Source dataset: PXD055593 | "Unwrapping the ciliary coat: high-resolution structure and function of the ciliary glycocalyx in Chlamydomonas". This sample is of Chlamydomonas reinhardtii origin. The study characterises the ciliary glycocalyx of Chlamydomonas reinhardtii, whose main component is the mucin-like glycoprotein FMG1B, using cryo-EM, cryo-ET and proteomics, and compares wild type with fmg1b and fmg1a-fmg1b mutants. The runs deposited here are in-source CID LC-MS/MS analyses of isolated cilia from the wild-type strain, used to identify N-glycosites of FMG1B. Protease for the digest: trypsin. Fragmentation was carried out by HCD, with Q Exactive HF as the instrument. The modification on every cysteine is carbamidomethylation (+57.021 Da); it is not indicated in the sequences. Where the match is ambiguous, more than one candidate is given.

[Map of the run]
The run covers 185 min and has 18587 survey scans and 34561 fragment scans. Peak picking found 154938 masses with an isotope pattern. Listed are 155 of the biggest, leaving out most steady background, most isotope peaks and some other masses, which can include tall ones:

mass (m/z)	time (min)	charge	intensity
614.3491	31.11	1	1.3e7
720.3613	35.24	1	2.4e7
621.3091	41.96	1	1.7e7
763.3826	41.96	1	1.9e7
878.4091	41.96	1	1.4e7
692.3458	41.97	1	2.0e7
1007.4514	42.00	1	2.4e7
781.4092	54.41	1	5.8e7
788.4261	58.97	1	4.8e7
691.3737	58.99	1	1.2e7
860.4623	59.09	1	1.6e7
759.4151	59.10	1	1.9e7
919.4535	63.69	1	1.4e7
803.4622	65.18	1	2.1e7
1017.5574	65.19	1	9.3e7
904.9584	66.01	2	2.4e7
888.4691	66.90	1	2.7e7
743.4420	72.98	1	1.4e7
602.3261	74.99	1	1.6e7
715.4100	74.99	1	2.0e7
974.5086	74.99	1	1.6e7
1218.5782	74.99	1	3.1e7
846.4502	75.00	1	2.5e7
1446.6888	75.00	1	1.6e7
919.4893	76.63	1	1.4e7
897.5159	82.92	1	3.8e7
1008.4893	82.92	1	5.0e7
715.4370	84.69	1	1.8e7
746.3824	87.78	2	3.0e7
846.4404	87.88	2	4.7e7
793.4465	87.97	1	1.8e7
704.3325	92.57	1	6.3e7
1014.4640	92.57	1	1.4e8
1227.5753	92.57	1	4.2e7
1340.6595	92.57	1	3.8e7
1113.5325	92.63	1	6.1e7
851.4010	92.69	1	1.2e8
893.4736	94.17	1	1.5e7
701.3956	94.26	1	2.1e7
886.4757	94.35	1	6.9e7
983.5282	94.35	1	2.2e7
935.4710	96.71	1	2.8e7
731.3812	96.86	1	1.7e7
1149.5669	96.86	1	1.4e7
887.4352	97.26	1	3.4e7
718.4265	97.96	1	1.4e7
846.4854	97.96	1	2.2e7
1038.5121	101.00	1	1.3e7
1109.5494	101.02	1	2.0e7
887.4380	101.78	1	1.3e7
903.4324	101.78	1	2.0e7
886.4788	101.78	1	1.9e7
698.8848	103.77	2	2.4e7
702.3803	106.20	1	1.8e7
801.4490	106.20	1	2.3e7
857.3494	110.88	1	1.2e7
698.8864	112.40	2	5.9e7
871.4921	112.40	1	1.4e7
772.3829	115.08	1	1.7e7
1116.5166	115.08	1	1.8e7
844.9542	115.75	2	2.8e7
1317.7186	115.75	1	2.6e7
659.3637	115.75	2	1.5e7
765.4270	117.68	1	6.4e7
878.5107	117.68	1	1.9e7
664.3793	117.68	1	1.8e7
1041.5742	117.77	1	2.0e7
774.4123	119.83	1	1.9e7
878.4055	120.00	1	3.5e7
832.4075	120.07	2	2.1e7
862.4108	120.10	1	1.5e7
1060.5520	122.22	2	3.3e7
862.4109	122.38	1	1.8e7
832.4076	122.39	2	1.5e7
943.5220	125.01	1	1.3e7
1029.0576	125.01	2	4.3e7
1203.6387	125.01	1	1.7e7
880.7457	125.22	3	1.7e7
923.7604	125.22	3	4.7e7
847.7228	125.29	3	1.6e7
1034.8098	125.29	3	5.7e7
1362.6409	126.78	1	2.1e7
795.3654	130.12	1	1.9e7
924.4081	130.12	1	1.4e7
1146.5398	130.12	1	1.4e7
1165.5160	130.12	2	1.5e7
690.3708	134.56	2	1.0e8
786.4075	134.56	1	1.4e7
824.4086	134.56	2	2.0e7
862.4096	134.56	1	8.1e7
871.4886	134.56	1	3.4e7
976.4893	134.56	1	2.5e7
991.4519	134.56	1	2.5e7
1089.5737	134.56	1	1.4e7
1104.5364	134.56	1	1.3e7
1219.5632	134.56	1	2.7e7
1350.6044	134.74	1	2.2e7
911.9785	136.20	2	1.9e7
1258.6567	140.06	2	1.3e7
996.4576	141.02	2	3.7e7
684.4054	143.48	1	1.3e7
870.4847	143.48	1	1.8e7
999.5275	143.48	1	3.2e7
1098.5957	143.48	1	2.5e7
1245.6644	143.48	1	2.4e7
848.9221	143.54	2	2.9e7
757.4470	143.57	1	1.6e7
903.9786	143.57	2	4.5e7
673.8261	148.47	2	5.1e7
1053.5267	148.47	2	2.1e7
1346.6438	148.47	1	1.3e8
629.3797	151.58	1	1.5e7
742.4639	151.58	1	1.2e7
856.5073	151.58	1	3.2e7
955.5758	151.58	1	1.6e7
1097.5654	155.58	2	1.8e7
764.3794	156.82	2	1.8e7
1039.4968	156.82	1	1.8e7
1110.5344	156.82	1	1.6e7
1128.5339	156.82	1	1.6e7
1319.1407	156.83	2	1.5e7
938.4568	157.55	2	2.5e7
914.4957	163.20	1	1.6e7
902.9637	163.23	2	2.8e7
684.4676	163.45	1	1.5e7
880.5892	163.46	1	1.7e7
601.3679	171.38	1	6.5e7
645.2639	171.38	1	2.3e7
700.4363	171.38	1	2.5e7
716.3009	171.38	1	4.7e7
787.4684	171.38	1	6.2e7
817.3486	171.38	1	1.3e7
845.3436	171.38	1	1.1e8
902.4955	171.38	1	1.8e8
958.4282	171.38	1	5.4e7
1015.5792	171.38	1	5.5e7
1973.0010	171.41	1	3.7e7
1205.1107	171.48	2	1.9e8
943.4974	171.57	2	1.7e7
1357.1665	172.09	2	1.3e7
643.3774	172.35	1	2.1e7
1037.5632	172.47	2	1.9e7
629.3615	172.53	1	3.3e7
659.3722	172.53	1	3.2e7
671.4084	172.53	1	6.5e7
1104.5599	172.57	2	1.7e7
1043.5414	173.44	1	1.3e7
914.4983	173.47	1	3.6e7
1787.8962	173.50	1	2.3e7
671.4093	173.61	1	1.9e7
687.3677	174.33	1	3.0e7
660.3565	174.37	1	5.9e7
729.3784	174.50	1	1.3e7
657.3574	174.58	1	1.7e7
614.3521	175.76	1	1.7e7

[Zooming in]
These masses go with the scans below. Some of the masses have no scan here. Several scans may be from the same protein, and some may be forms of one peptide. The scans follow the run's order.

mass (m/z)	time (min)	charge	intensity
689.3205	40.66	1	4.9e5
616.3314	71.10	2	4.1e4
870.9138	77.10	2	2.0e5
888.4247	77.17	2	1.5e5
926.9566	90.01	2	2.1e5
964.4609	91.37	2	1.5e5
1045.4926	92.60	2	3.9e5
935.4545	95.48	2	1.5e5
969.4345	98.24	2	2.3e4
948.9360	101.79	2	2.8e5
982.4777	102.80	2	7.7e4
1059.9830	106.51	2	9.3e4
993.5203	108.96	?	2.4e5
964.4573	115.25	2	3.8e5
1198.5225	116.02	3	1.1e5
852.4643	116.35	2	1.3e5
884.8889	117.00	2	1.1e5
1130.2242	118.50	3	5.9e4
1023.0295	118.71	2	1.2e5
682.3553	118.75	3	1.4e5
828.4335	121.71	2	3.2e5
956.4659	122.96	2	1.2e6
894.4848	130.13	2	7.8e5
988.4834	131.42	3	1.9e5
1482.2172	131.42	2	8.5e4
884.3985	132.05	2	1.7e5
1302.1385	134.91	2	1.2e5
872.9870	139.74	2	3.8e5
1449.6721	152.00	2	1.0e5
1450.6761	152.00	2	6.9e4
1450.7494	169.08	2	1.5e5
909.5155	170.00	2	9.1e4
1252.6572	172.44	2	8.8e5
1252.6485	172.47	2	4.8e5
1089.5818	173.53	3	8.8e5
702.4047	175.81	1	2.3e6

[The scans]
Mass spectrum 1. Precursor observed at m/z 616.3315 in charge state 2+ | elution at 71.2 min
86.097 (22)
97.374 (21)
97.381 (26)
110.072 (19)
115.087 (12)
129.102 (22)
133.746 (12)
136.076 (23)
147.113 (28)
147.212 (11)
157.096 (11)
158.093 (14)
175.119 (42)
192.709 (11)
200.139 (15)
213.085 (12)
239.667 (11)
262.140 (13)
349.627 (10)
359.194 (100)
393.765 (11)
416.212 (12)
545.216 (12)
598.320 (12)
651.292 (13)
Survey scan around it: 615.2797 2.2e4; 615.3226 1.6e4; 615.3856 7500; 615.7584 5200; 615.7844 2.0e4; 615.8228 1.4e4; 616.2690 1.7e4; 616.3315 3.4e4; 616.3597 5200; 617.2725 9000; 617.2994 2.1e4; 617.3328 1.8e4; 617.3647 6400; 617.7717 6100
Top hit: KRTLDMAGPDK
Certainty: likely
Interpreted peaks:
immonium L/I 86.097
y1-H2O 129.102
y1 147.113
y2 262.140
y3 359.194
y4 416.212

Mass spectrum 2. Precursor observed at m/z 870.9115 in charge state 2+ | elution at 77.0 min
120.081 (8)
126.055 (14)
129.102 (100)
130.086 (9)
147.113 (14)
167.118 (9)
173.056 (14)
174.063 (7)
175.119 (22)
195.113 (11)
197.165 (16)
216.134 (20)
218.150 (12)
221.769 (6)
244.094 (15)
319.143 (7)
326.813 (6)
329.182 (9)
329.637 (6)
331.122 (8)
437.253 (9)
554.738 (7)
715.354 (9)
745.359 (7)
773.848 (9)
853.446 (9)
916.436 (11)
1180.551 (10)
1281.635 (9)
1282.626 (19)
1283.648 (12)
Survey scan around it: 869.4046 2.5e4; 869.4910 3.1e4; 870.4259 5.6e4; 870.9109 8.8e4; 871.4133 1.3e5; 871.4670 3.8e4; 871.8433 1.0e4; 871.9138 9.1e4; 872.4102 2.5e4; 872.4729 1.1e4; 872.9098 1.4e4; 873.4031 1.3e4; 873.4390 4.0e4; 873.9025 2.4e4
Top hit: PPPPGDSPGHSPGGGASGGR
Certainty: probable
Interpreted peaks:
a2 167.118
y1 175.119
b2 195.113
y9 715.354
b8 745.359
y18²⁺ 773.848
b13 1180.551

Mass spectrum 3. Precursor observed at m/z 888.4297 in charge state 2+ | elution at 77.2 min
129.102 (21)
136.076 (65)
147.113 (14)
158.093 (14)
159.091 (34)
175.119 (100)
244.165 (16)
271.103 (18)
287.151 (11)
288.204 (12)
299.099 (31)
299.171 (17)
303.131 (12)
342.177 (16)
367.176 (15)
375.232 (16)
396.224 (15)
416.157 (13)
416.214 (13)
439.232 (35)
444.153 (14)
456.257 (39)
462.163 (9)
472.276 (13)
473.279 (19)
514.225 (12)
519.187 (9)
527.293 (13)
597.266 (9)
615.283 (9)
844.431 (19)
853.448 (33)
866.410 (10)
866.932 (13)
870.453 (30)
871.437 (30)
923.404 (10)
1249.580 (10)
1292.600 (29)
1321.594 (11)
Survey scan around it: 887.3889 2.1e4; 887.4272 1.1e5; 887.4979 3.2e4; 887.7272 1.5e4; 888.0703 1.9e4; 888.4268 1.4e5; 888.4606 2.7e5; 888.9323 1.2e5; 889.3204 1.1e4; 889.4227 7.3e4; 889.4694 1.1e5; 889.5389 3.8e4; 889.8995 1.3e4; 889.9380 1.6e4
Top hit: GN(-nh3)GSYGTFRPQTAPPSR
Certainty: unlikely
Interpreted peaks:
immonium Y 136.076
y1-NH3 158.093
y1 175.119
a4 271.103
b4 299.099
y3-NH3 342.177
y4-NH3 439.232
b5-H2O 444.153
y4 456.257
b5 462.163
b6 519.187
y5 527.293
y8 853.448
b9 923.404

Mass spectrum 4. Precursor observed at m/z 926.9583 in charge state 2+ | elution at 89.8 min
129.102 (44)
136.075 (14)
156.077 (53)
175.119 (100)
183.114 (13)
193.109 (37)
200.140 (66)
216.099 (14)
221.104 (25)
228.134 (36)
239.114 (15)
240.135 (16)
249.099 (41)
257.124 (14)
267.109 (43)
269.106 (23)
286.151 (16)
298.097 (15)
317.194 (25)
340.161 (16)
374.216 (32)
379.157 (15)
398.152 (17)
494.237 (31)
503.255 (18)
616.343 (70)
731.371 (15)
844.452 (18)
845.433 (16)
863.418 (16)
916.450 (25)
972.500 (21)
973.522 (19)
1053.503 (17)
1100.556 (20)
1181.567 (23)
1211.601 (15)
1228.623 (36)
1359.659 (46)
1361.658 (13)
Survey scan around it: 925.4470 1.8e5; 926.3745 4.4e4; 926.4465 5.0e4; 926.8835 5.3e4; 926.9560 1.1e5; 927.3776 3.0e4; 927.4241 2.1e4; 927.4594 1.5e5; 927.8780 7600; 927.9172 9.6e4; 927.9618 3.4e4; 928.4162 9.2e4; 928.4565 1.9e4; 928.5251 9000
Top hit: NLEHMQQQLDLEAQR
Certainty: confident
Interpreted peaks:
y1 175.119
a2 200.140
b2 228.134
internal-EH-CO 239.114
internal-EH-H2O 249.099
internal-QQ 257.124
internal-EH 267.109
internal-HM 269.106
y2-NH3 286.151
y3 374.216
internal-EHM 398.152
b4 494.237
y4 503.255
y5 616.343
y6 731.371
y7 844.452
y8 972.500
y9 1100.556
y10-NH3 1211.601
y10 1228.623
y11 1359.659

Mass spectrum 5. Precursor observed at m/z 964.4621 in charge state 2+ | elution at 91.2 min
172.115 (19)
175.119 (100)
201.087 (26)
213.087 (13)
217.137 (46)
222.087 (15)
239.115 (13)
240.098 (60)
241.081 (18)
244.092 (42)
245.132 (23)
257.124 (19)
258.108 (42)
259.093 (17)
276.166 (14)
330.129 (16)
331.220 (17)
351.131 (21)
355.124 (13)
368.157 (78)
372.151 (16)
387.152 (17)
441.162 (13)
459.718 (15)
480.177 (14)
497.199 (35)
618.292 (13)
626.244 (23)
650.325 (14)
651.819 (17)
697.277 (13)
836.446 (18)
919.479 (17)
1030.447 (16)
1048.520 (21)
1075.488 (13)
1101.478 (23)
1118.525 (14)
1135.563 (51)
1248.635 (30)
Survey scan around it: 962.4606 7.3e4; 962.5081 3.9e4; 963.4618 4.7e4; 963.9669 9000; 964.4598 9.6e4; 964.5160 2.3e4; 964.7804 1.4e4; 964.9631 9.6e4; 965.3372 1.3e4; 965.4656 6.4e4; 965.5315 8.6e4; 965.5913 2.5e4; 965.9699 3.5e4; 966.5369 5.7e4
Top hit: MLDQQLSEM(ox)GSTLTTTR
Certainty: probable
Interpreted peaks:
y1 175.119
a2 217.137
b2 245.132
y2 276.166
y8 836.446
y9-CH4SO 919.479
y10-CH4SO 1048.520
y11-CH4SO 1135.563
y12-CH4SO 1248.635

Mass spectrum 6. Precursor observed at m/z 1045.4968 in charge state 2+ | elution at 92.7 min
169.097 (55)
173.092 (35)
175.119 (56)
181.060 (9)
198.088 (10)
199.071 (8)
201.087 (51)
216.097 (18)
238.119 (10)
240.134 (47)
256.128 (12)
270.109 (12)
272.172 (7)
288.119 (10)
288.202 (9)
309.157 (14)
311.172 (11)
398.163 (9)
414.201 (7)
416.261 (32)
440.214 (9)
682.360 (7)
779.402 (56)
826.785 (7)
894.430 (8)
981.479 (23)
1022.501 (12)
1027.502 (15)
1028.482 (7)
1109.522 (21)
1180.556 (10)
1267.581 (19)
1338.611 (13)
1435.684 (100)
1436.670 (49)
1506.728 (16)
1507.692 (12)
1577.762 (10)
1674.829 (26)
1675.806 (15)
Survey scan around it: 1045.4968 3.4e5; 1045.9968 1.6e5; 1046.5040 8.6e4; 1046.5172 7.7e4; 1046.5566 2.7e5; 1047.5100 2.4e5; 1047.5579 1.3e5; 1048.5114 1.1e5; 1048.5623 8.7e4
Top hit: AESQPAAPASASGADSFEGAIR
Certainty: confident
Interpreted peaks:
internal-PA 169.097
a2 173.092
y1 175.119
internal-SQ-H2O 198.088
b2 201.087
internal-SQ 216.097
internal-PAS-H2O 238.119
internal-PAA 240.134
internal-PAS 256.128
b3-H2O 270.109
b3 288.119
y2 288.202
internal-AAPA 311.172
b4-H2O 398.163
internal-PASAS 414.201
y4 416.261
y7 779.402
y8 894.430
b11 981.479
y10 1022.501
y11 1109.522
y12 1180.556
y13 1267.581
y14 1338.611
y15 1435.684
y16 1506.728
y17 1577.762
y18 1674.829

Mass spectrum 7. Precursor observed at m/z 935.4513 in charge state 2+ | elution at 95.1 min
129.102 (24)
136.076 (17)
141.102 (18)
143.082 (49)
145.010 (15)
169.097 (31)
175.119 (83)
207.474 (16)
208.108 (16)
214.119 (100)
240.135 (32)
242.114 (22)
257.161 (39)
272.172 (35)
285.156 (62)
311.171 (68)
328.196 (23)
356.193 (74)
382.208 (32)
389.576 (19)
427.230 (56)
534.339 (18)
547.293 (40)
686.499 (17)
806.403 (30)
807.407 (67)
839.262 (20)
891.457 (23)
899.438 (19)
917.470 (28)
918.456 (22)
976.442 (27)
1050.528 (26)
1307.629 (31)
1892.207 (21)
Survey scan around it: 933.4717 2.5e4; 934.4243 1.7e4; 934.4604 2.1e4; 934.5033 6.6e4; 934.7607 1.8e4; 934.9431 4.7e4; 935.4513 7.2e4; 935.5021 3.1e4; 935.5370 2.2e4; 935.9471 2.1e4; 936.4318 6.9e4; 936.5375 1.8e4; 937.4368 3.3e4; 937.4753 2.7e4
Top hit: AAAAAAAAADTSVTDAAFM(ox)R isolated at M+1
Certainty: likely
Interpreted peaks:
b2 143.082
y1 175.119
b3 214.119
a4 257.161
b4 285.156
a5 328.196
b5 356.193
b6 427.230
y10-CH4SO 1050.528
y13-CH4SO 1307.629

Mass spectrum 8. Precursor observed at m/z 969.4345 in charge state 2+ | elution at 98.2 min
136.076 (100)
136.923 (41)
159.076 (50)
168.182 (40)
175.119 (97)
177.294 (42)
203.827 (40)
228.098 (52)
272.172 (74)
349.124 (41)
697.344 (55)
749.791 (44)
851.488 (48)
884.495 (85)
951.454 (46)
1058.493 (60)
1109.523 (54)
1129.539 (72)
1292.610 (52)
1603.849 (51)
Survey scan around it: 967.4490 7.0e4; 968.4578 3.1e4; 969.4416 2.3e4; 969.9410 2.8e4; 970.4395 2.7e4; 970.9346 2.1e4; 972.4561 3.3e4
Top hit: SASVDDAYAFVDSNSHPR
Certainty: probable
Interpreted peaks:
immonium Y 136.076
b2 159.076
y1 175.119
b3-H2O 228.098
y2 272.172
y6 697.344
y9 1058.493
y10 1129.539
y11 1292.610

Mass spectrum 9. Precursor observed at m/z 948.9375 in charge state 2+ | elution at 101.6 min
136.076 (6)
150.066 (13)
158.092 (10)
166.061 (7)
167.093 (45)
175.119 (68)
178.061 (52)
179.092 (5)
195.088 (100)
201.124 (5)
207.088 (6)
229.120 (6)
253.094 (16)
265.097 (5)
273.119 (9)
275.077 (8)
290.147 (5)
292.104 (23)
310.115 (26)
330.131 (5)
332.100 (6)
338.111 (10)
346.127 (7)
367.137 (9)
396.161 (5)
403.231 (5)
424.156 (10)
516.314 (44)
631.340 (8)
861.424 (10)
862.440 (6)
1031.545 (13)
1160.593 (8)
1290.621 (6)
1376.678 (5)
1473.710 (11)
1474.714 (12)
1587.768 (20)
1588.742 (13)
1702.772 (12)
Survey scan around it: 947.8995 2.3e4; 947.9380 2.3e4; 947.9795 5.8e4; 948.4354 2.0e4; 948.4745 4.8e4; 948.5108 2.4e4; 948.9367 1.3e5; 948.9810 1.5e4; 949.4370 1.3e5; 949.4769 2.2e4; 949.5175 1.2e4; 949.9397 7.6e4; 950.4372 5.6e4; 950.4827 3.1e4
Top hit: GHDGGPSEEAVTEDLLDR
Certainty: confident
Interpreted peaks:
y1-NH3 158.092
a2 167.093
y1 175.119
b2 195.088
internal-VT 201.124
internal-DL 229.120
internal-HD 253.094
y2-NH3 273.119
y2 290.147
b3-H2O 292.104
b3 310.115
internal-EEA 330.131
internal-SEE 346.127
b4 367.137
a5 396.161
y3 403.231
b5 424.156
y4 516.314
y5 631.340
y7 861.424
y9 1031.545
y10 1160.593
y12 1376.678
y13 1473.710
y13 M+1 1474.714
y15 1587.768
y16 1702.772

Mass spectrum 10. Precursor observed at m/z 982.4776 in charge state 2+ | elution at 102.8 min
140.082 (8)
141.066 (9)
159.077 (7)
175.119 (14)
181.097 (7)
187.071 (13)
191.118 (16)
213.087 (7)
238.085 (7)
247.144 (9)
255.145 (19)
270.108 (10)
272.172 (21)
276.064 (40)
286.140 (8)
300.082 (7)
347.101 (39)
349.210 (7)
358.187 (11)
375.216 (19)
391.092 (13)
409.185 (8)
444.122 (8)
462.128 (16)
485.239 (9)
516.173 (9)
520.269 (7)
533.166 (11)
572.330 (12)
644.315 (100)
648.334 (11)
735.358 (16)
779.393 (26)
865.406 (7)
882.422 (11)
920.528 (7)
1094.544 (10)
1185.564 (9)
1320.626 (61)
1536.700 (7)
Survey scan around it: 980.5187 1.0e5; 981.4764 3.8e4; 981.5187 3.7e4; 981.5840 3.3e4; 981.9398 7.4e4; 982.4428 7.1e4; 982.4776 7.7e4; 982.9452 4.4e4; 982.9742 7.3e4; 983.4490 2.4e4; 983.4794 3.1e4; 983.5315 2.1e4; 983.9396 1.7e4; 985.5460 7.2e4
Top hit: FARPGDPETVDMTFQPR
Certainty: probable
Interpreted peaks:
y1 175.119
a2 191.118
internal-DP 213.087
y2-NH3 255.145
internal-PGD 270.108
y2 272.172
b3-NH3 358.187
b3 375.216
b6 644.315
y5 648.334
y6 779.393
y9 1094.544
b11 1185.564
y11 1320.626

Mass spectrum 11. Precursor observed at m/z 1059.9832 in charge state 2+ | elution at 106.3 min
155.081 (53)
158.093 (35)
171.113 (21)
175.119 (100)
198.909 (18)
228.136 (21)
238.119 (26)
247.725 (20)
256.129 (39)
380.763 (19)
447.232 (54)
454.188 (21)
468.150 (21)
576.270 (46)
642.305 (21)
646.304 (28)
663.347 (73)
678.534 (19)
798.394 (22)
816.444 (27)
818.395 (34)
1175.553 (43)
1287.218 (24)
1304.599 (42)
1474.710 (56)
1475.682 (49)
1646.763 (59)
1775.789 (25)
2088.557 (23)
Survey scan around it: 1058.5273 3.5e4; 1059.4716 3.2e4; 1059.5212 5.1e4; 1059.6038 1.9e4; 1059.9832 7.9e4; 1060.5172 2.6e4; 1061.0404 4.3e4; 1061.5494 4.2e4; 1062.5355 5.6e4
Top hit: GPTSEGDGLEEEVLEEQSGR isolated at M+1
Certainty: confident
Interpreted peaks:
b2 155.081
y1-NH3 158.093
internal-GL 171.113
y1 175.119
a3 228.136
b3-H2O 238.119
b3 256.129
y4 447.232
b5-H2O 454.188
y5 576.270
y7 818.395
y10 1175.553
y11 1304.599
y13 1474.710
y15 1646.763
y16 1775.789

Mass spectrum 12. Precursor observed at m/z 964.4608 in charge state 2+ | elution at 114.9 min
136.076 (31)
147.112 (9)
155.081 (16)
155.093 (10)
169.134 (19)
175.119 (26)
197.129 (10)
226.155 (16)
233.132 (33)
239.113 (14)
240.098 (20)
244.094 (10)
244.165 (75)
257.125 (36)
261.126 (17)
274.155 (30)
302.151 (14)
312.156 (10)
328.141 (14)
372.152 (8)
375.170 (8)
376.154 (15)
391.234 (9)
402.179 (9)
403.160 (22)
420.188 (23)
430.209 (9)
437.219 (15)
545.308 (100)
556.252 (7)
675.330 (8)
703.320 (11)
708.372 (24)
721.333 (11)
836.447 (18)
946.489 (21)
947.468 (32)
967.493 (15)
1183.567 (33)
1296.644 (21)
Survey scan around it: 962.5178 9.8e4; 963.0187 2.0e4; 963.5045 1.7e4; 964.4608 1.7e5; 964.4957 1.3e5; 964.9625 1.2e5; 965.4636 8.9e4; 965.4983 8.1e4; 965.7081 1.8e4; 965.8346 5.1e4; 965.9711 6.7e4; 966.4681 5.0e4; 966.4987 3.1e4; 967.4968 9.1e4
Top hit: M(ox)LDQQLSEMGSTLTTTR
Certainty: probable
Interpreted peaks:
y1 175.119
b2-CH4SO 197.129
a2 233.132
b2 261.126
b3-CH4SO 312.156
internal-DQQ 372.152
b3 376.154
y8 836.447
y9 967.493
y11 1183.567
y12 1296.644

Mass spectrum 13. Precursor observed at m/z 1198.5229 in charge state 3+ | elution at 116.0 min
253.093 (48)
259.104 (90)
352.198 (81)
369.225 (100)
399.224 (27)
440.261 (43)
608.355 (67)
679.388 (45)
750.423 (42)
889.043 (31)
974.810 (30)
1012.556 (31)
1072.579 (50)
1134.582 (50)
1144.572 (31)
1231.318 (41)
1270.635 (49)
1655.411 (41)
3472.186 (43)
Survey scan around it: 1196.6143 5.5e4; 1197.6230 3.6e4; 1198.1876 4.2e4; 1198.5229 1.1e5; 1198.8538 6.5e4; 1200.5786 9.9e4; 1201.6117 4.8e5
Top hit: NSGVSGSISGFTVDHDEGDDDDDGAASSFAAPAAPPR isolated at M+2
Certainty: possible
Interpreted peaks:
internal-DH 253.093
b3 259.104
y3-NH3 352.198
y3 369.225
y4 440.261
y6 608.355
y7 679.388
y8 750.423

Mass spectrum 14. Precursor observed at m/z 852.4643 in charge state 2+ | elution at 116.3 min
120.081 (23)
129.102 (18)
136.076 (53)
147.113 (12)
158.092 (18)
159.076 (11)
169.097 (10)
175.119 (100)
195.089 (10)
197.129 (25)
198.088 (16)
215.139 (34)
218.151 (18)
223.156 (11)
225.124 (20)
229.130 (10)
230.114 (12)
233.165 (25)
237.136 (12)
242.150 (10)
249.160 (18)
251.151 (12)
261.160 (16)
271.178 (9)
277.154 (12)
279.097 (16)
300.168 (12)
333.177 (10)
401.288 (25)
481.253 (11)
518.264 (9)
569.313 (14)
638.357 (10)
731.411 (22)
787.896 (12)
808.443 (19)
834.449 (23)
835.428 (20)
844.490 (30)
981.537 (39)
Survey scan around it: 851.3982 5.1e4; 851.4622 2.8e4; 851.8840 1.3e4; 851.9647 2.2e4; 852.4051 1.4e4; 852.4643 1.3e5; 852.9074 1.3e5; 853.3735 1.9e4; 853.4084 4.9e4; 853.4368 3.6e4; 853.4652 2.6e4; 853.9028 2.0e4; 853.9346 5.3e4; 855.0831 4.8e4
Top hit: no confident match

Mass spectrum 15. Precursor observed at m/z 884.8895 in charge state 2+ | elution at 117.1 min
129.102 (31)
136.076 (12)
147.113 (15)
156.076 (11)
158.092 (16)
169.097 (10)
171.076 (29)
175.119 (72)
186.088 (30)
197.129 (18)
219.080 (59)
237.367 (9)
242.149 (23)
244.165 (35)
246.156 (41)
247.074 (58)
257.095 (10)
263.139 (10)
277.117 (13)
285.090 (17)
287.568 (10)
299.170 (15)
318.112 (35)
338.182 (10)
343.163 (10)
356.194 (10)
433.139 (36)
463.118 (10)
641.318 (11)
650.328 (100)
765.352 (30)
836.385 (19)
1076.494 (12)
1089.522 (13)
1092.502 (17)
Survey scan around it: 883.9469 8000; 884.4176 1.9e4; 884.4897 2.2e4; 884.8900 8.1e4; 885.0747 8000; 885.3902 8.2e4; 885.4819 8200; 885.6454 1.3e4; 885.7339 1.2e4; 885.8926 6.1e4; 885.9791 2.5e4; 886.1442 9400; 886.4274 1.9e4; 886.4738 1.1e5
Top hit: DMADMIQQAN(deam)GAFEAR
Certainty: confident
Interpreted peaks:
y1-NH3 158.092
y1 175.119
a2 219.080
internal-IQ 242.149
y2 246.156
b2 247.074
internal-FE 277.117
b3 318.112
b4 433.139
y6 650.328
y7 765.352
y8 836.385
y10 1092.502

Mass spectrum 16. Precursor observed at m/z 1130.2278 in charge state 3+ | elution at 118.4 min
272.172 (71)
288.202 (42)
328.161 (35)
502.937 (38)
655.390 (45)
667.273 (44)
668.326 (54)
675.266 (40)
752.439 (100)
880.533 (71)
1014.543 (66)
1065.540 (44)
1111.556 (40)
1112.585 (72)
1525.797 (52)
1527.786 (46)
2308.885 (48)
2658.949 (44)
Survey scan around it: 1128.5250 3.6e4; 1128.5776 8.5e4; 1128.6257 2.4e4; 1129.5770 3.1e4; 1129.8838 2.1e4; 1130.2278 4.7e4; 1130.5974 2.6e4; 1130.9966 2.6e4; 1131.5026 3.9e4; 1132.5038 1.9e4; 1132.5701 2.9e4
Top hit: YVPPSESGLPDDDASIAFSDAGLSDKPPASKPR isolated at M+2
Certainty: possible
Interpreted peaks:
y2 272.172
y6 655.390
y7 752.439
y8 880.533
y21²⁺ 1065.540
y15 1525.797

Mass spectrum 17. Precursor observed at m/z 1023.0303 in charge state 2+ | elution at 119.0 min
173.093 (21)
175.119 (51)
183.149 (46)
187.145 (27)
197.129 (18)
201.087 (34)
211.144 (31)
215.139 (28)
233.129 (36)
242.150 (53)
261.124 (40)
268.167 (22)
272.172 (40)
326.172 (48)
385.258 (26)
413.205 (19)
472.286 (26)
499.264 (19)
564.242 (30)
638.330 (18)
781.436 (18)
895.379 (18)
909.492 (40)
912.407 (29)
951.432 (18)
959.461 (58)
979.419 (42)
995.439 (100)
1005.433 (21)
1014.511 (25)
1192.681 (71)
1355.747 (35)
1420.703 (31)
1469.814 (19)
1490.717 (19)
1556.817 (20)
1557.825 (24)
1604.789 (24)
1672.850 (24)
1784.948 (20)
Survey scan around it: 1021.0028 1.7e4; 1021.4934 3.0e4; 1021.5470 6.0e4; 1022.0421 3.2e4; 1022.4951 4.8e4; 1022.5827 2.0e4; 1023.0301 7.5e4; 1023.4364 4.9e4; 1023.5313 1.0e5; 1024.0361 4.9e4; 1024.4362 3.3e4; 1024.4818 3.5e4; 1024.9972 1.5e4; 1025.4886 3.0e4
Top hit: YPLDSNYGIIQATHSPLR
Certainty: confident
Interpreted peaks:
y1 175.119
a2 233.129
b2 261.124
internal-PLD 326.172
y3 385.258
internal-PLDS 413.205
y4 472.286
y7 781.436
y8 909.492
precursor-NH3²⁺ 1014.511
y11 1192.681
y12 1355.747
y13 1469.814
y14 1556.817
y14 M+1 1557.825
y16 1784.948

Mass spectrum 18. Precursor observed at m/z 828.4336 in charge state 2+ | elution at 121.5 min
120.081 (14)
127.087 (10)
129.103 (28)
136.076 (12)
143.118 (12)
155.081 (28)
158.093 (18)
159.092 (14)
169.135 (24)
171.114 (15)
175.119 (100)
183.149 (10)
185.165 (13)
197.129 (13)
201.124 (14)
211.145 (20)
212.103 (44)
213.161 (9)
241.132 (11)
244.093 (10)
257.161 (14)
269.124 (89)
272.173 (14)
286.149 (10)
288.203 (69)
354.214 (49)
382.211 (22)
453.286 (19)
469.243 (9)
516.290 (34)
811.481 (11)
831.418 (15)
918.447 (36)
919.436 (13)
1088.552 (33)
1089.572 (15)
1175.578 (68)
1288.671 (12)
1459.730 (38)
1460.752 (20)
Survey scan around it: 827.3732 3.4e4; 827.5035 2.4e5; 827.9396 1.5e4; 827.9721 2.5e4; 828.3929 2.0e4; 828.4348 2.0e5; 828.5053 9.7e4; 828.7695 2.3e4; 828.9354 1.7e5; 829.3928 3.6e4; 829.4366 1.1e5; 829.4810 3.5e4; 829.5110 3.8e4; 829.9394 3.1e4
Top hit: VPGGGISGISWEGNGLR
Certainty: confident
Interpreted peaks:
internal-PG-CO 127.087
internal-GI-CO 143.118
internal-PG 155.081
y1-NH3 158.093
immonium W 159.092
a2 169.135
internal-GI 171.114
y1 175.119
b2 197.129
internal-IS 201.124
internal-PGG 212.103
internal-PGGG 269.124
y2 288.203
internal-PGGGI 382.211
internal-PGGGIS 469.243
y5 516.290
y7 831.418
y8 918.447
y10 1088.552
y11 1175.578
y12 1288.671
y15 1459.730

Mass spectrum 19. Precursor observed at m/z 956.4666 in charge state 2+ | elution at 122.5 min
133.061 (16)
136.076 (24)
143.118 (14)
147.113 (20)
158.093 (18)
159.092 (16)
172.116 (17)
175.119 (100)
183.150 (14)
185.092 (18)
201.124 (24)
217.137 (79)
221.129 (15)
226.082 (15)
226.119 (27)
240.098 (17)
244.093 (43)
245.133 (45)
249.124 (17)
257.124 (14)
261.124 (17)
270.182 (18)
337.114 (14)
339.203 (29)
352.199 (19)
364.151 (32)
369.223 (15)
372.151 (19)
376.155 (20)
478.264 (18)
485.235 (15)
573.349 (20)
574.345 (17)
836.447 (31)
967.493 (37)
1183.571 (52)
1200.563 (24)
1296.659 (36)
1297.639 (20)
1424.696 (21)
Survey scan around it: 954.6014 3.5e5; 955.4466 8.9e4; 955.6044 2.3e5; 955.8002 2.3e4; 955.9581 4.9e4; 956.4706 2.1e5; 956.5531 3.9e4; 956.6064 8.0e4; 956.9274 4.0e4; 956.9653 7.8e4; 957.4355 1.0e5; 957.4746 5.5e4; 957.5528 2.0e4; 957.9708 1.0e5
Compared with scan 12, the neutral mass is about 15.99 Da lighter. Shared peaks include scan 12's y1, y8, y9, y11 and y12. Moved by the same mass: scan 12's b2 to 245.133.
Top hit: MLDQQLSEMGSTLTTTR
Certainty: confident
Interpreted peaks:
y1-NH3 158.093
y1 175.119
internal-LS 201.124
a2 217.137
internal-DQ 244.093
b2 245.133
internal-QQ 257.124
internal-DQQ 372.151
y4 478.264
internal-LDQQ 485.235
y8 836.447
y9 967.493
y11 1183.571
y12 1296.659
y13 1424.696

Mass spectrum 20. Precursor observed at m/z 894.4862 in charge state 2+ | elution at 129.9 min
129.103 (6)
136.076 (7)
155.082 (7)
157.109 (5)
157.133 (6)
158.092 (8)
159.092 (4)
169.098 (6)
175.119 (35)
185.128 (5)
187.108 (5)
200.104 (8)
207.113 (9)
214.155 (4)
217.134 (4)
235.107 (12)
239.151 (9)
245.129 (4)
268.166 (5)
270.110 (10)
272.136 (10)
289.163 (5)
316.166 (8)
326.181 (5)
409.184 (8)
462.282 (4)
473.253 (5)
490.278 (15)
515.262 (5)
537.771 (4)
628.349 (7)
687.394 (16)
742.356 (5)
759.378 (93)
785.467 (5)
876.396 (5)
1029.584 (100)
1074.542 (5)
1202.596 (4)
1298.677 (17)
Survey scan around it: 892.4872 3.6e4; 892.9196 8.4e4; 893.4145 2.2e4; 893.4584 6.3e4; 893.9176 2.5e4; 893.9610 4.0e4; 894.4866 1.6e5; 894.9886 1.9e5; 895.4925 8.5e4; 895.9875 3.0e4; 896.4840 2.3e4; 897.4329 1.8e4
Top hit: FSVRPGDPFAQALINR
Certainty: confident
Interpreted peaks:
internal-PG 155.082
y1-H2O 157.109
internal-AL-CO 157.133
y1-NH3 158.092
internal-SV-H2O 169.098
y1 175.119
internal-AL 185.128
internal-SV 187.108
internal-AQ 200.104
a2 207.113
internal-PF-CO 217.134
b2 235.107
internal-PF 245.129
internal-PGD 270.110
y2-NH3 272.136
y2 289.163
b3-H2O 316.166
a4 462.282
b4-NH3 473.253
b4 490.278
internal-PFAQA 515.262
b10²⁺ 537.771
internal-PFAQAL 628.349
b7-NH3 742.356
b7 759.378
y7 785.467
y9 1029.584
b10 1074.542
b11 1202.596
y12 1298.677

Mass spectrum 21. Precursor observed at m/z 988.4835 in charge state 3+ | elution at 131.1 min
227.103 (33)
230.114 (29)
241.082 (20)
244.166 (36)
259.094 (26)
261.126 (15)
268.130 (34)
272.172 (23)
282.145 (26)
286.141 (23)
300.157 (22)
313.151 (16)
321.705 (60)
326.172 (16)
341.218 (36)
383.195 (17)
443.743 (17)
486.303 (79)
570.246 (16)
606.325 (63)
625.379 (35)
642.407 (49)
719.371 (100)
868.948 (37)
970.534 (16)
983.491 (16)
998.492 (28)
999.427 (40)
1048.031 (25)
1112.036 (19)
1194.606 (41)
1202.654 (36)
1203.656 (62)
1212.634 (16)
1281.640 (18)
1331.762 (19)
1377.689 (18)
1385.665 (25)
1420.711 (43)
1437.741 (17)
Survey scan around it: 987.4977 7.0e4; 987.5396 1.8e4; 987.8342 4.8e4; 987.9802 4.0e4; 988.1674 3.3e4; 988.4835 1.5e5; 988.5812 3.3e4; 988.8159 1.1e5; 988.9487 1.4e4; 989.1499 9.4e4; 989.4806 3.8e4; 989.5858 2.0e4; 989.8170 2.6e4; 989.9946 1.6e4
Top hit: PPSTTQEEEVEGLEPEPVEEDRPLTR
Certainty: probable
Interpreted peaks:
internal-EP 227.103
internal-TQ 230.114
internal-EE-H2O 241.082
internal-EE 259.094
internal-PST-H2O 268.130
b3 282.145
internal-PST 286.141
internal-EGL 300.157
y5²⁺ 321.705
internal-EPV 326.172
b4 383.195
y7²⁺ 443.743
y4 486.303
internal-PVEED 570.246
y10²⁺ 606.325
y5-NH3 625.379
y5 642.407
y12²⁺ 719.371
y15²⁺ 868.948
y8-NH3 998.492
b9 999.427
y19²⁺ 1112.036
y10-NH3 1194.606
y12-NH3 1420.711
y12 1437.741

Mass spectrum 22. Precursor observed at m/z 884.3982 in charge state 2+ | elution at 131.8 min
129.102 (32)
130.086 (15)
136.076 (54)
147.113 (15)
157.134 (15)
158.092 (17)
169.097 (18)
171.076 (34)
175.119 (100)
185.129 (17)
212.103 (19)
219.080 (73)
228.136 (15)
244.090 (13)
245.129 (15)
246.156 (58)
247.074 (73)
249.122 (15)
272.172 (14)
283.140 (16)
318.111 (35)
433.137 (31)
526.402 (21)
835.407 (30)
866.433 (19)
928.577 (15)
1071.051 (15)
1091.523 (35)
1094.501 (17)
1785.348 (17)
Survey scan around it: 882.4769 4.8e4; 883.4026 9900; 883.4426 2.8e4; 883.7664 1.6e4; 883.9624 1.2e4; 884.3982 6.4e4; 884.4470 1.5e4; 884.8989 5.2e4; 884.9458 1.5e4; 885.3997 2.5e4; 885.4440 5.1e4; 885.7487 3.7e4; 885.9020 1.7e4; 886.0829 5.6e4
Compared with scan 15, the neutral mass is about 0.98 Da lighter. The peaks in common include that scan's b2, b3, b4, y1 and y2. Moved by the same mass: that scan's y8 to 835.407, y10 to 1091.523.
Top hit: DMADMIQQANGAFEAR
Certainty: probable
Interpreted peaks:
y1-NH3 158.092
y1 175.119
a2 219.080
y2 246.156
b2 247.074
b3 318.111
b4 433.137
y8 835.407
y10 1091.523

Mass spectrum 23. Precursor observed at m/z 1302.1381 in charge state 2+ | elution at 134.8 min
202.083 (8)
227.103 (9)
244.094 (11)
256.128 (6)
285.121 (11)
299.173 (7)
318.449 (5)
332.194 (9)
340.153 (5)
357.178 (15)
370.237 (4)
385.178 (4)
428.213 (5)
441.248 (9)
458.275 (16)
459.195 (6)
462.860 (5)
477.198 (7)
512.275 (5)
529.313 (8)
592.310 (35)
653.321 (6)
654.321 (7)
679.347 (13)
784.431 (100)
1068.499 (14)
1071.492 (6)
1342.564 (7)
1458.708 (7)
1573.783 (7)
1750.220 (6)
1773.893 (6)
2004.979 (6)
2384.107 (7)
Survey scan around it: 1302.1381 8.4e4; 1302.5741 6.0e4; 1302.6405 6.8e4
Top hit: ALNELSMASLDAASTAASDPSAAPSVR
Certainty: probable
Interpreted peaks:
internal-NE 244.094
internal-PSA 256.128
b3 299.173
internal-LNE 357.178
b4 428.213
y4-NH3 441.248
y4 458.275
y5-NH3 512.275
y5 529.313
y8 784.431
y16 1458.708
y17 1573.783
y19 1773.893

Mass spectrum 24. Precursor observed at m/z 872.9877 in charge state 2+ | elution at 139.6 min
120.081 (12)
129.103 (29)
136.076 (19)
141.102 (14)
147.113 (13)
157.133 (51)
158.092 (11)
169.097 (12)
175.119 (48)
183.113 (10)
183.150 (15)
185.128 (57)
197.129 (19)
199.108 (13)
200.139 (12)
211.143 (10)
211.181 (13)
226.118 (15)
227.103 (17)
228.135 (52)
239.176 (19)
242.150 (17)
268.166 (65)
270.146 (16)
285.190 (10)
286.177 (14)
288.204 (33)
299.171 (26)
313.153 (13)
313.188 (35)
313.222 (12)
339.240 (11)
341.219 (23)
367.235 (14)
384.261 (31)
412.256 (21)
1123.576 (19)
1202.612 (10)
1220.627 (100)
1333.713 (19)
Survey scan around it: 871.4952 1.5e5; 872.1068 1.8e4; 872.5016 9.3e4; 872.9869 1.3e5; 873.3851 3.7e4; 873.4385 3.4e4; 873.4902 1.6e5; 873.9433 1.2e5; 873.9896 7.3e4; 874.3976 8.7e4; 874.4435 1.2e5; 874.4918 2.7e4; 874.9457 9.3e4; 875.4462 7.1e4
Top hit: ALAGVLPAGSASYVAELR
Certainty: probable
Interpreted peaks:
immonium Y 136.076
internal-PA-CO 141.102
a2 157.133
y1-NH3 158.092
internal-PA 169.097
y1 175.119
internal-LP-CO 183.150
b2 185.128
internal-LP 211.143
internal-PAG 226.118
internal-AGV 228.135
internal-LAG 242.150
a4 285.190
y2 288.204
internal-PAGS 313.153
b4 313.188
internal-LAGV 341.219
internal-GVLP 367.235
a5 384.261
b5 412.256
y11 1123.576
y12-H2O 1202.612
y12 1220.627
y13 1333.713

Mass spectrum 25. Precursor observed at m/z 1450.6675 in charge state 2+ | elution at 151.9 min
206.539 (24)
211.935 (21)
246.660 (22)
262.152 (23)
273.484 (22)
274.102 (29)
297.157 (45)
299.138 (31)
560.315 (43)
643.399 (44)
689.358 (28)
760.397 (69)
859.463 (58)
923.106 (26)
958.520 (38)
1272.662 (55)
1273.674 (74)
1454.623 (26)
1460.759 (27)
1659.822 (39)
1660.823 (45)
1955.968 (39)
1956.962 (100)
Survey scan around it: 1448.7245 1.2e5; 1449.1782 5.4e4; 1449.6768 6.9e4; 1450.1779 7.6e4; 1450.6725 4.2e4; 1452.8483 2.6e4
Top hit: YYSEGAGAGSPAQAEADWQ(deam)VVAEGLQSR isolated at M+2
Certainty: likely
Alternatives: YYSEGAGAGSPAQ(deam)AEADWQVVAEGLQSR isolated at M+2 - unlikely
Interpreted peaks, assuming the first:
y2 262.152
internal-SEG 274.102
internal-PAQ 297.157
a2 299.138
y5 560.315
y6 689.358
y7 760.397
y8 859.463
y9 958.520
y11 1273.674
y15 1659.822
y15 M+1 1660.823
y18 1955.968
y18 M+1 1956.962

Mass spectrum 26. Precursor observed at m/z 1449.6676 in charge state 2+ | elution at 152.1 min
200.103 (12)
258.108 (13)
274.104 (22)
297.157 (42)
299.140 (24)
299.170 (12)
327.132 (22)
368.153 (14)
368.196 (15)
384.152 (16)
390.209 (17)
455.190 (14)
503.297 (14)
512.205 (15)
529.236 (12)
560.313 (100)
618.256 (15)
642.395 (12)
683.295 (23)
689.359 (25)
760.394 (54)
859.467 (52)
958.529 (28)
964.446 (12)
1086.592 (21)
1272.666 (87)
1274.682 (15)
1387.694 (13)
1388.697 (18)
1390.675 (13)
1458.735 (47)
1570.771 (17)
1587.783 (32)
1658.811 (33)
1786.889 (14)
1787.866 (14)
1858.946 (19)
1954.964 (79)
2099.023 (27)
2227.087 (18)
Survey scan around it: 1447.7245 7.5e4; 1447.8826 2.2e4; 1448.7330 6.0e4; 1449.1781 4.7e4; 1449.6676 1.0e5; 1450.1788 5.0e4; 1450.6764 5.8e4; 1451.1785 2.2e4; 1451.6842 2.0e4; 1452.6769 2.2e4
Top hit: YYSEGAGAGSPAQAEADWQVVAEGLQSR isolated at M+1
Certainty: confident
Interpreted peaks:
internal-AQ 200.103
internal-EGA 258.108
internal-SEG 274.104
internal-PAQ 297.157
a2 299.140
internal-GLQ 299.170
b2 327.132
internal-PAQA 368.196
y3 390.209
y4 503.297
y5 560.313
y6 689.359
y7 760.394
y8 859.467
y9 958.529
y10 1086.592
y11 1272.666
y12 1387.694
y12 M+1 1388.697
y13 1458.735
y14-NH3 1570.771
y14 1587.783
y15 1658.811
y16 1786.889
y18 1954.964
y20 2099.023
y22 2227.087

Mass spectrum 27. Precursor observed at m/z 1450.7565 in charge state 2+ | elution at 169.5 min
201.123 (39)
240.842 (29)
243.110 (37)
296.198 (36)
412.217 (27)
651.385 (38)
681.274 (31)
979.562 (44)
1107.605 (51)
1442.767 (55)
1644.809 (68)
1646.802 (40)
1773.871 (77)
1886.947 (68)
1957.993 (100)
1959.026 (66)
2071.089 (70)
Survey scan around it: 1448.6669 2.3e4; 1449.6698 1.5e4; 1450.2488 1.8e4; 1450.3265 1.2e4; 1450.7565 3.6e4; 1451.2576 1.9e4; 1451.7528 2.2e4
Top hit: LSLASDNQLALESDTAYQNLTTVYLR isolated at M+1
Certainty: probable
Interpreted peaks:
b2 201.123
internal-NQ 243.110
b3-H2O 296.198
y5 651.385
y8 979.562
y9 1107.605
y12 1442.767
y14 1644.809
y15 1773.871
y16 1886.947
y17 1957.993
y18 2071.089

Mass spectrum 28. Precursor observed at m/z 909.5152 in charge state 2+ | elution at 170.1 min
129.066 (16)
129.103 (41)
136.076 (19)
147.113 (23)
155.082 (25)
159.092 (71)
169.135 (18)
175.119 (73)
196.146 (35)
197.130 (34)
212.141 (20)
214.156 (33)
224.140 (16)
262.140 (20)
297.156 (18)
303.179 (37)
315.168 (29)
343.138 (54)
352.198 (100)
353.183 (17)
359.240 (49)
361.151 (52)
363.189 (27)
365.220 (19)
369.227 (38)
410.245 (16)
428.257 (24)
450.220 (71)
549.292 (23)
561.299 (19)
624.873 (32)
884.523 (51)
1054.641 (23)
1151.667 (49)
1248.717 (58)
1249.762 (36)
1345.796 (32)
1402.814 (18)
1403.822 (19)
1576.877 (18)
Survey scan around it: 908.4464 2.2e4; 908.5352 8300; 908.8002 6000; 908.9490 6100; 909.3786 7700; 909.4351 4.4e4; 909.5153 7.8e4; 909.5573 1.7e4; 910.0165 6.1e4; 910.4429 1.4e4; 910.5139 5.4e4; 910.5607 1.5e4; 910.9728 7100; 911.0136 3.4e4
Top hit: QLSSGPPPGLPLLSDLAR
Certainty: confident
Interpreted peaks:
y1 175.119
a2 214.156
b2-H2O 224.140
y3 359.240
internal-PPGL 365.220
y5 561.299
y12²⁺ 624.873
y8 884.523
y10 1054.641
y11 1151.667
y12 1248.717
y13 1345.796
y14 1402.814
y14 M+1 1403.822
y16 1576.877

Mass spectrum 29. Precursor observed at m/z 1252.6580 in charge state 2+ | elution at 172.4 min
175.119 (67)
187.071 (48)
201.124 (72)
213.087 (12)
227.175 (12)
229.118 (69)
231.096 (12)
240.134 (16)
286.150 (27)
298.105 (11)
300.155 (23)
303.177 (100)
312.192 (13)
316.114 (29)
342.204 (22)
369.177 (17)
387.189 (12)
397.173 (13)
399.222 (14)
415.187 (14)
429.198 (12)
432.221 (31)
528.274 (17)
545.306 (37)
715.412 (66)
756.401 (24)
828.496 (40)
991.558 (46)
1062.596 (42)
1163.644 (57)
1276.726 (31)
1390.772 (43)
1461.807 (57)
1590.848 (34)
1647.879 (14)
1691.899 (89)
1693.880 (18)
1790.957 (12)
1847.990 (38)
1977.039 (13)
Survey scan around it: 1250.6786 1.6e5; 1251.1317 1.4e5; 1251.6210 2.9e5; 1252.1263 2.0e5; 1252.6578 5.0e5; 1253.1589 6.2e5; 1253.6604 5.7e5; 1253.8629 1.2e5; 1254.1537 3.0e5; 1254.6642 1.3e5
Top hit: DLLGEEGVTEANLTAYLGIIEQR
Certainty: confident
Interpreted peaks:
y1 175.119
internal-GE 187.071
a2 201.124
internal-TE-H2O 213.087
internal-LL 227.175
b2 229.118
internal-TE 231.096
y2-NH3 286.150
internal-GEE-H2O 298.105
internal-LGE 300.155
y2 303.177
internal-GEE 316.114
b3 342.204
internal-EGVT 387.189
b4 399.222
internal-LGEE 429.198
y3 432.221
y4 545.306
y6 715.412
y7 828.496
y8 991.558
y9 1062.596
y10 1163.644
y11 1276.726
y12 1390.772
y13 1461.807
y14 1590.848
y15 1691.899
y16 1790.957
y17 1847.990
y18 1977.039

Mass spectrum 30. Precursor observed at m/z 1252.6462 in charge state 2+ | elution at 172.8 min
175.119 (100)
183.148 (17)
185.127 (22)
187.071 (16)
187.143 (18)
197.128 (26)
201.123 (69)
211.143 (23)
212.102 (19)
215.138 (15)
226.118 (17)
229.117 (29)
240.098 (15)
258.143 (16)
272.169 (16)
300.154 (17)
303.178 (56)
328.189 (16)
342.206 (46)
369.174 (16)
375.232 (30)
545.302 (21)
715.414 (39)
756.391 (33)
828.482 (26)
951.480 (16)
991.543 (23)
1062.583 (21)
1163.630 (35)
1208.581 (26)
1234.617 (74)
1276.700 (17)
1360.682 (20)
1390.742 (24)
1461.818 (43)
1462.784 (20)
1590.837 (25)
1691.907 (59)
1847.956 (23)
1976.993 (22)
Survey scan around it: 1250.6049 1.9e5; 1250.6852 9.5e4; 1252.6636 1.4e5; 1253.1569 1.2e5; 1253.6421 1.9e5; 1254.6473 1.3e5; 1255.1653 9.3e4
The same precursor as scan 29 and at about the same time. The peaks in common include that scan's y9, y10, y11, y12, y13, y14, y15 and y17.
Top hit: DLLGEEGVTEANLTAYLGIIEQR
Certainty: confident
Interpreted peaks:
y1 175.119
internal-GE 187.071
internal-LT-CO 187.143
internal-LT-H2O 197.128
a2 201.123
internal-LT 215.138
b2 229.117
internal-GVT 258.143
internal-LGE 300.154
y2 303.178
b3 342.206
y4 545.302
y6 715.414
y7 828.482
y8 991.543
y9 1062.583
y10 1163.630
y11 1276.700
y12 1390.742
y13 1461.818
y14 1590.837
y15 1691.907
y17 1847.956
y18 1976.993

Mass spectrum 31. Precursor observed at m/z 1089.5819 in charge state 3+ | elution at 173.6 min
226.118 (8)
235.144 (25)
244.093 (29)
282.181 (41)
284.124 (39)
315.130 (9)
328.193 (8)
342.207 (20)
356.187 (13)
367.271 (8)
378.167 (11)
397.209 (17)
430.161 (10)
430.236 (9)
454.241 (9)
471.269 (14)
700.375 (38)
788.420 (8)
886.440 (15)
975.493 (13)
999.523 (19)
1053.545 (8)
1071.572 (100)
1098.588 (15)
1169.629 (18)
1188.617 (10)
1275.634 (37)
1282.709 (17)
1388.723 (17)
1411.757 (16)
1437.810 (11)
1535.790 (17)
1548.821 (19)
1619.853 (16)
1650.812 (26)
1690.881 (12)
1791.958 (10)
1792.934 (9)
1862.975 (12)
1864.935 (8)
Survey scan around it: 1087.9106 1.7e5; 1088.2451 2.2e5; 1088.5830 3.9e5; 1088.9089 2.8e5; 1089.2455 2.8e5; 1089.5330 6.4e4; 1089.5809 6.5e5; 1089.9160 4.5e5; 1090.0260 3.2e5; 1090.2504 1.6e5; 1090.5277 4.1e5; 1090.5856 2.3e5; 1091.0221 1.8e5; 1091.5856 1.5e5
Top hit: YVDPALISALTSTAATAAHELAVLADTQPQAR isolated at M+1
Certainty: probable
Interpreted peaks:
a2 235.144
internal-PAL 282.181
internal-DPA 284.124
b3 378.167
internal-DPAL 397.209
y4-NH3 454.241
y4 471.269
y6 700.375
y8 886.440
y9 999.523
y10 1098.588
y11 1169.629
y12 1282.709
y13 1411.757
y14 1548.821
y15 1619.853
y16 1690.881
y18 1862.975

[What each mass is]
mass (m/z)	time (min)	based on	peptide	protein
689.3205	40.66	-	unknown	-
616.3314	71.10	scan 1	KRTLDMAGPDK (uncertain)	Intraflagellar transport protein 121 (A8JFR3), if the peptide is right
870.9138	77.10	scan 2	PPPPGDSPGHSPGGGASGGR	Uncharacterized protein (A0A2K3DGY1)
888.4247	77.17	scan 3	GN(-nh3)GSYGTFRPQTAPPSR (only a guess)	RSP17, if the peptide is right
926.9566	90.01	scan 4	NLEHMQQQLDLEAQR	RSP17
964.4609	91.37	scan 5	MLDQQLSEM(ox)GSTLTTTR	ODA1
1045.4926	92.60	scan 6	AESQPAAPASASGADSFEGAIR	SAM domain-containing protein (A0A2K3E531)
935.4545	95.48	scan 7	AAAAAAAAADTSVTDAAFM(ox)R isolated at M+1 (uncertain)	RSP17, if the peptide is right
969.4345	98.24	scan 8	SASVDDAYAFVDSNSHPR	Intraflagellar transport protein 121 (A8JFR3)
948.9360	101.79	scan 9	GHDGGPSEEAVTEDLLDR	SAM domain-containing protein (A0A2K3E531)
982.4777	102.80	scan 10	FARPGDPETVDMTFQPR	SAM domain-containing protein (A0A2K3E531)
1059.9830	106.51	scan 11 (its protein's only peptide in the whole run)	GPTSEGDGLEEEVLEEQSGR isolated at M+1	Uncharacterized protein (A0A2K3CQR7) (rests on one peptide)
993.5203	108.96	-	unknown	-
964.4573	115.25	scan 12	M(ox)LDQQLSEMGSTLTTTR	ODA1
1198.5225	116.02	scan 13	NSGVSGSISGFTVDHDEGDDDDDGAASSFAAPAAPPR isolated at M+2 (uncertain)	SAM domain-containing protein (A0A2K3E531), if the peptide is right
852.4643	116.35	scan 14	unknown	-
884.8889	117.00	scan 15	DMADMIQQAN(deam)GAFEAR	ODA1
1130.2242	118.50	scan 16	YVPPSESGLPDDDASIAFSDAGLSDKPPASKPR isolated at M+2 (uncertain)	SAM domain-containing protein (A0A2K3E531), if the peptide is right
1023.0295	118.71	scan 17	YPLDSNYGIIQATHSPLR	Uncharacterized protein (A0A2K3DGY1)
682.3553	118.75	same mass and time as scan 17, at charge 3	YPLDSNYGIIQATHSPLR	Uncharacterized protein (A0A2K3DGY1)
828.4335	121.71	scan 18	VPGGGISGISWEGNGLR	Intraflagellar transport protein 121 (A8JFR3)
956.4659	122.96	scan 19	MLDQQLSEMGSTLTTTR	ODA1
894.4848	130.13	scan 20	FSVRPGDPFAQALINR	ODA1
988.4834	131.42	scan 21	PPSTTQEEEVEGLEPEPVEEDRPLTR	ODA1
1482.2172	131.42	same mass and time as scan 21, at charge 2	PPSTTQEEEVEGLEPEPVEEDRPLTR	ODA1
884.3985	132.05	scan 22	DMADMIQQANGAFEAR	ODA1
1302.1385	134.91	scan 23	ALNELSMASLDAASTAASDPSAAPSVR	RSP17
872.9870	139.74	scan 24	ALAGVLPAGSASYVAELR	RSP17
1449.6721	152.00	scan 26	YYSEGAGAGSPAQAEADWQVVAEGLQSR isolated at M+1	SAM domain-containing protein (A0A2K3E531)
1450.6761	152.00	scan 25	YYSEGAGAGSPAQAEADWQ(deam)VVAEGLQSR isolated at M+2 (uncertain)	SAM domain-containing protein (A0A2K3E531)
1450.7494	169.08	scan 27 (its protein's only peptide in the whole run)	LSLASDNQLALESDTAYQNLTTVYLR isolated at M+1	p44 (rests on one peptide)
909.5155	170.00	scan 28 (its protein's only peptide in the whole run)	QLSSGPPPGLPLLSDLAR	Uncharacterized protein (A0A2K3CQR7) (rests on one peptide)
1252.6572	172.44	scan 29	DLLGEEGVTEANLTAYLGIIEQR	ODA1
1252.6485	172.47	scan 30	DLLGEEGVTEANLTAYLGIIEQR	ODA1
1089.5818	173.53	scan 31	YVDPALISALTSTAATAAHELAVLADTQPQAR isolated at M+1	Uncharacterized protein (A0A2K3DGY1)
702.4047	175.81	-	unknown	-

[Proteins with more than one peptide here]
- Scans 2, 17 and 31: 3 peptides of Uncharacterized protein (CHLRE_08g367250v5, A0A2K3DGY1). These scans cover residues 18-37, 1011-1028 and 1562-1593 of its 1631 residues.
- Scans 4, 23 and 24: 3 peptides of Radial spoke protein 17 (RSP17, Q27YT8). These scans cover residues 284-298, 350-367 and 749-775 of its 926 residues. Scans 3 and 7 may belong here too.
- Scans 5, 12, 15, 19, 20, 21, 22, 29 and 30: 5 peptides of Outer dynein arm protein 1 (ODA1, A8JF70). These scans cover residues 60-75, 96-112, 187-202, 426-448 and 488-513 of its 552 residues.
- Scans 6, 9, 10, 25 and 26: 4 peptides of SAM domain-containing protein (CHLRE_01g004550v5, A0A2K3E531). These scans cover residues 558-579, 876-892, 938-965 and 1081-1098 of its 1306 residues. Scans 13 and 16 may belong here too.
- Scans 8 and 18: 2 peptides of Intraflagellar transport protein 121 (CHLRE_11g475000v5, A8JFR3). These scans cover residues 305-321 and 671-688 of its 1224 residues. Scan 1 may belong here too.
- Scans 11 and 28: 2 peptides of Uncharacterized protein (CHLRE_17g727550v5, A0A2K3CQR7). These scans cover residues 1588-1605 and 1843-1862 of its 1905 residues.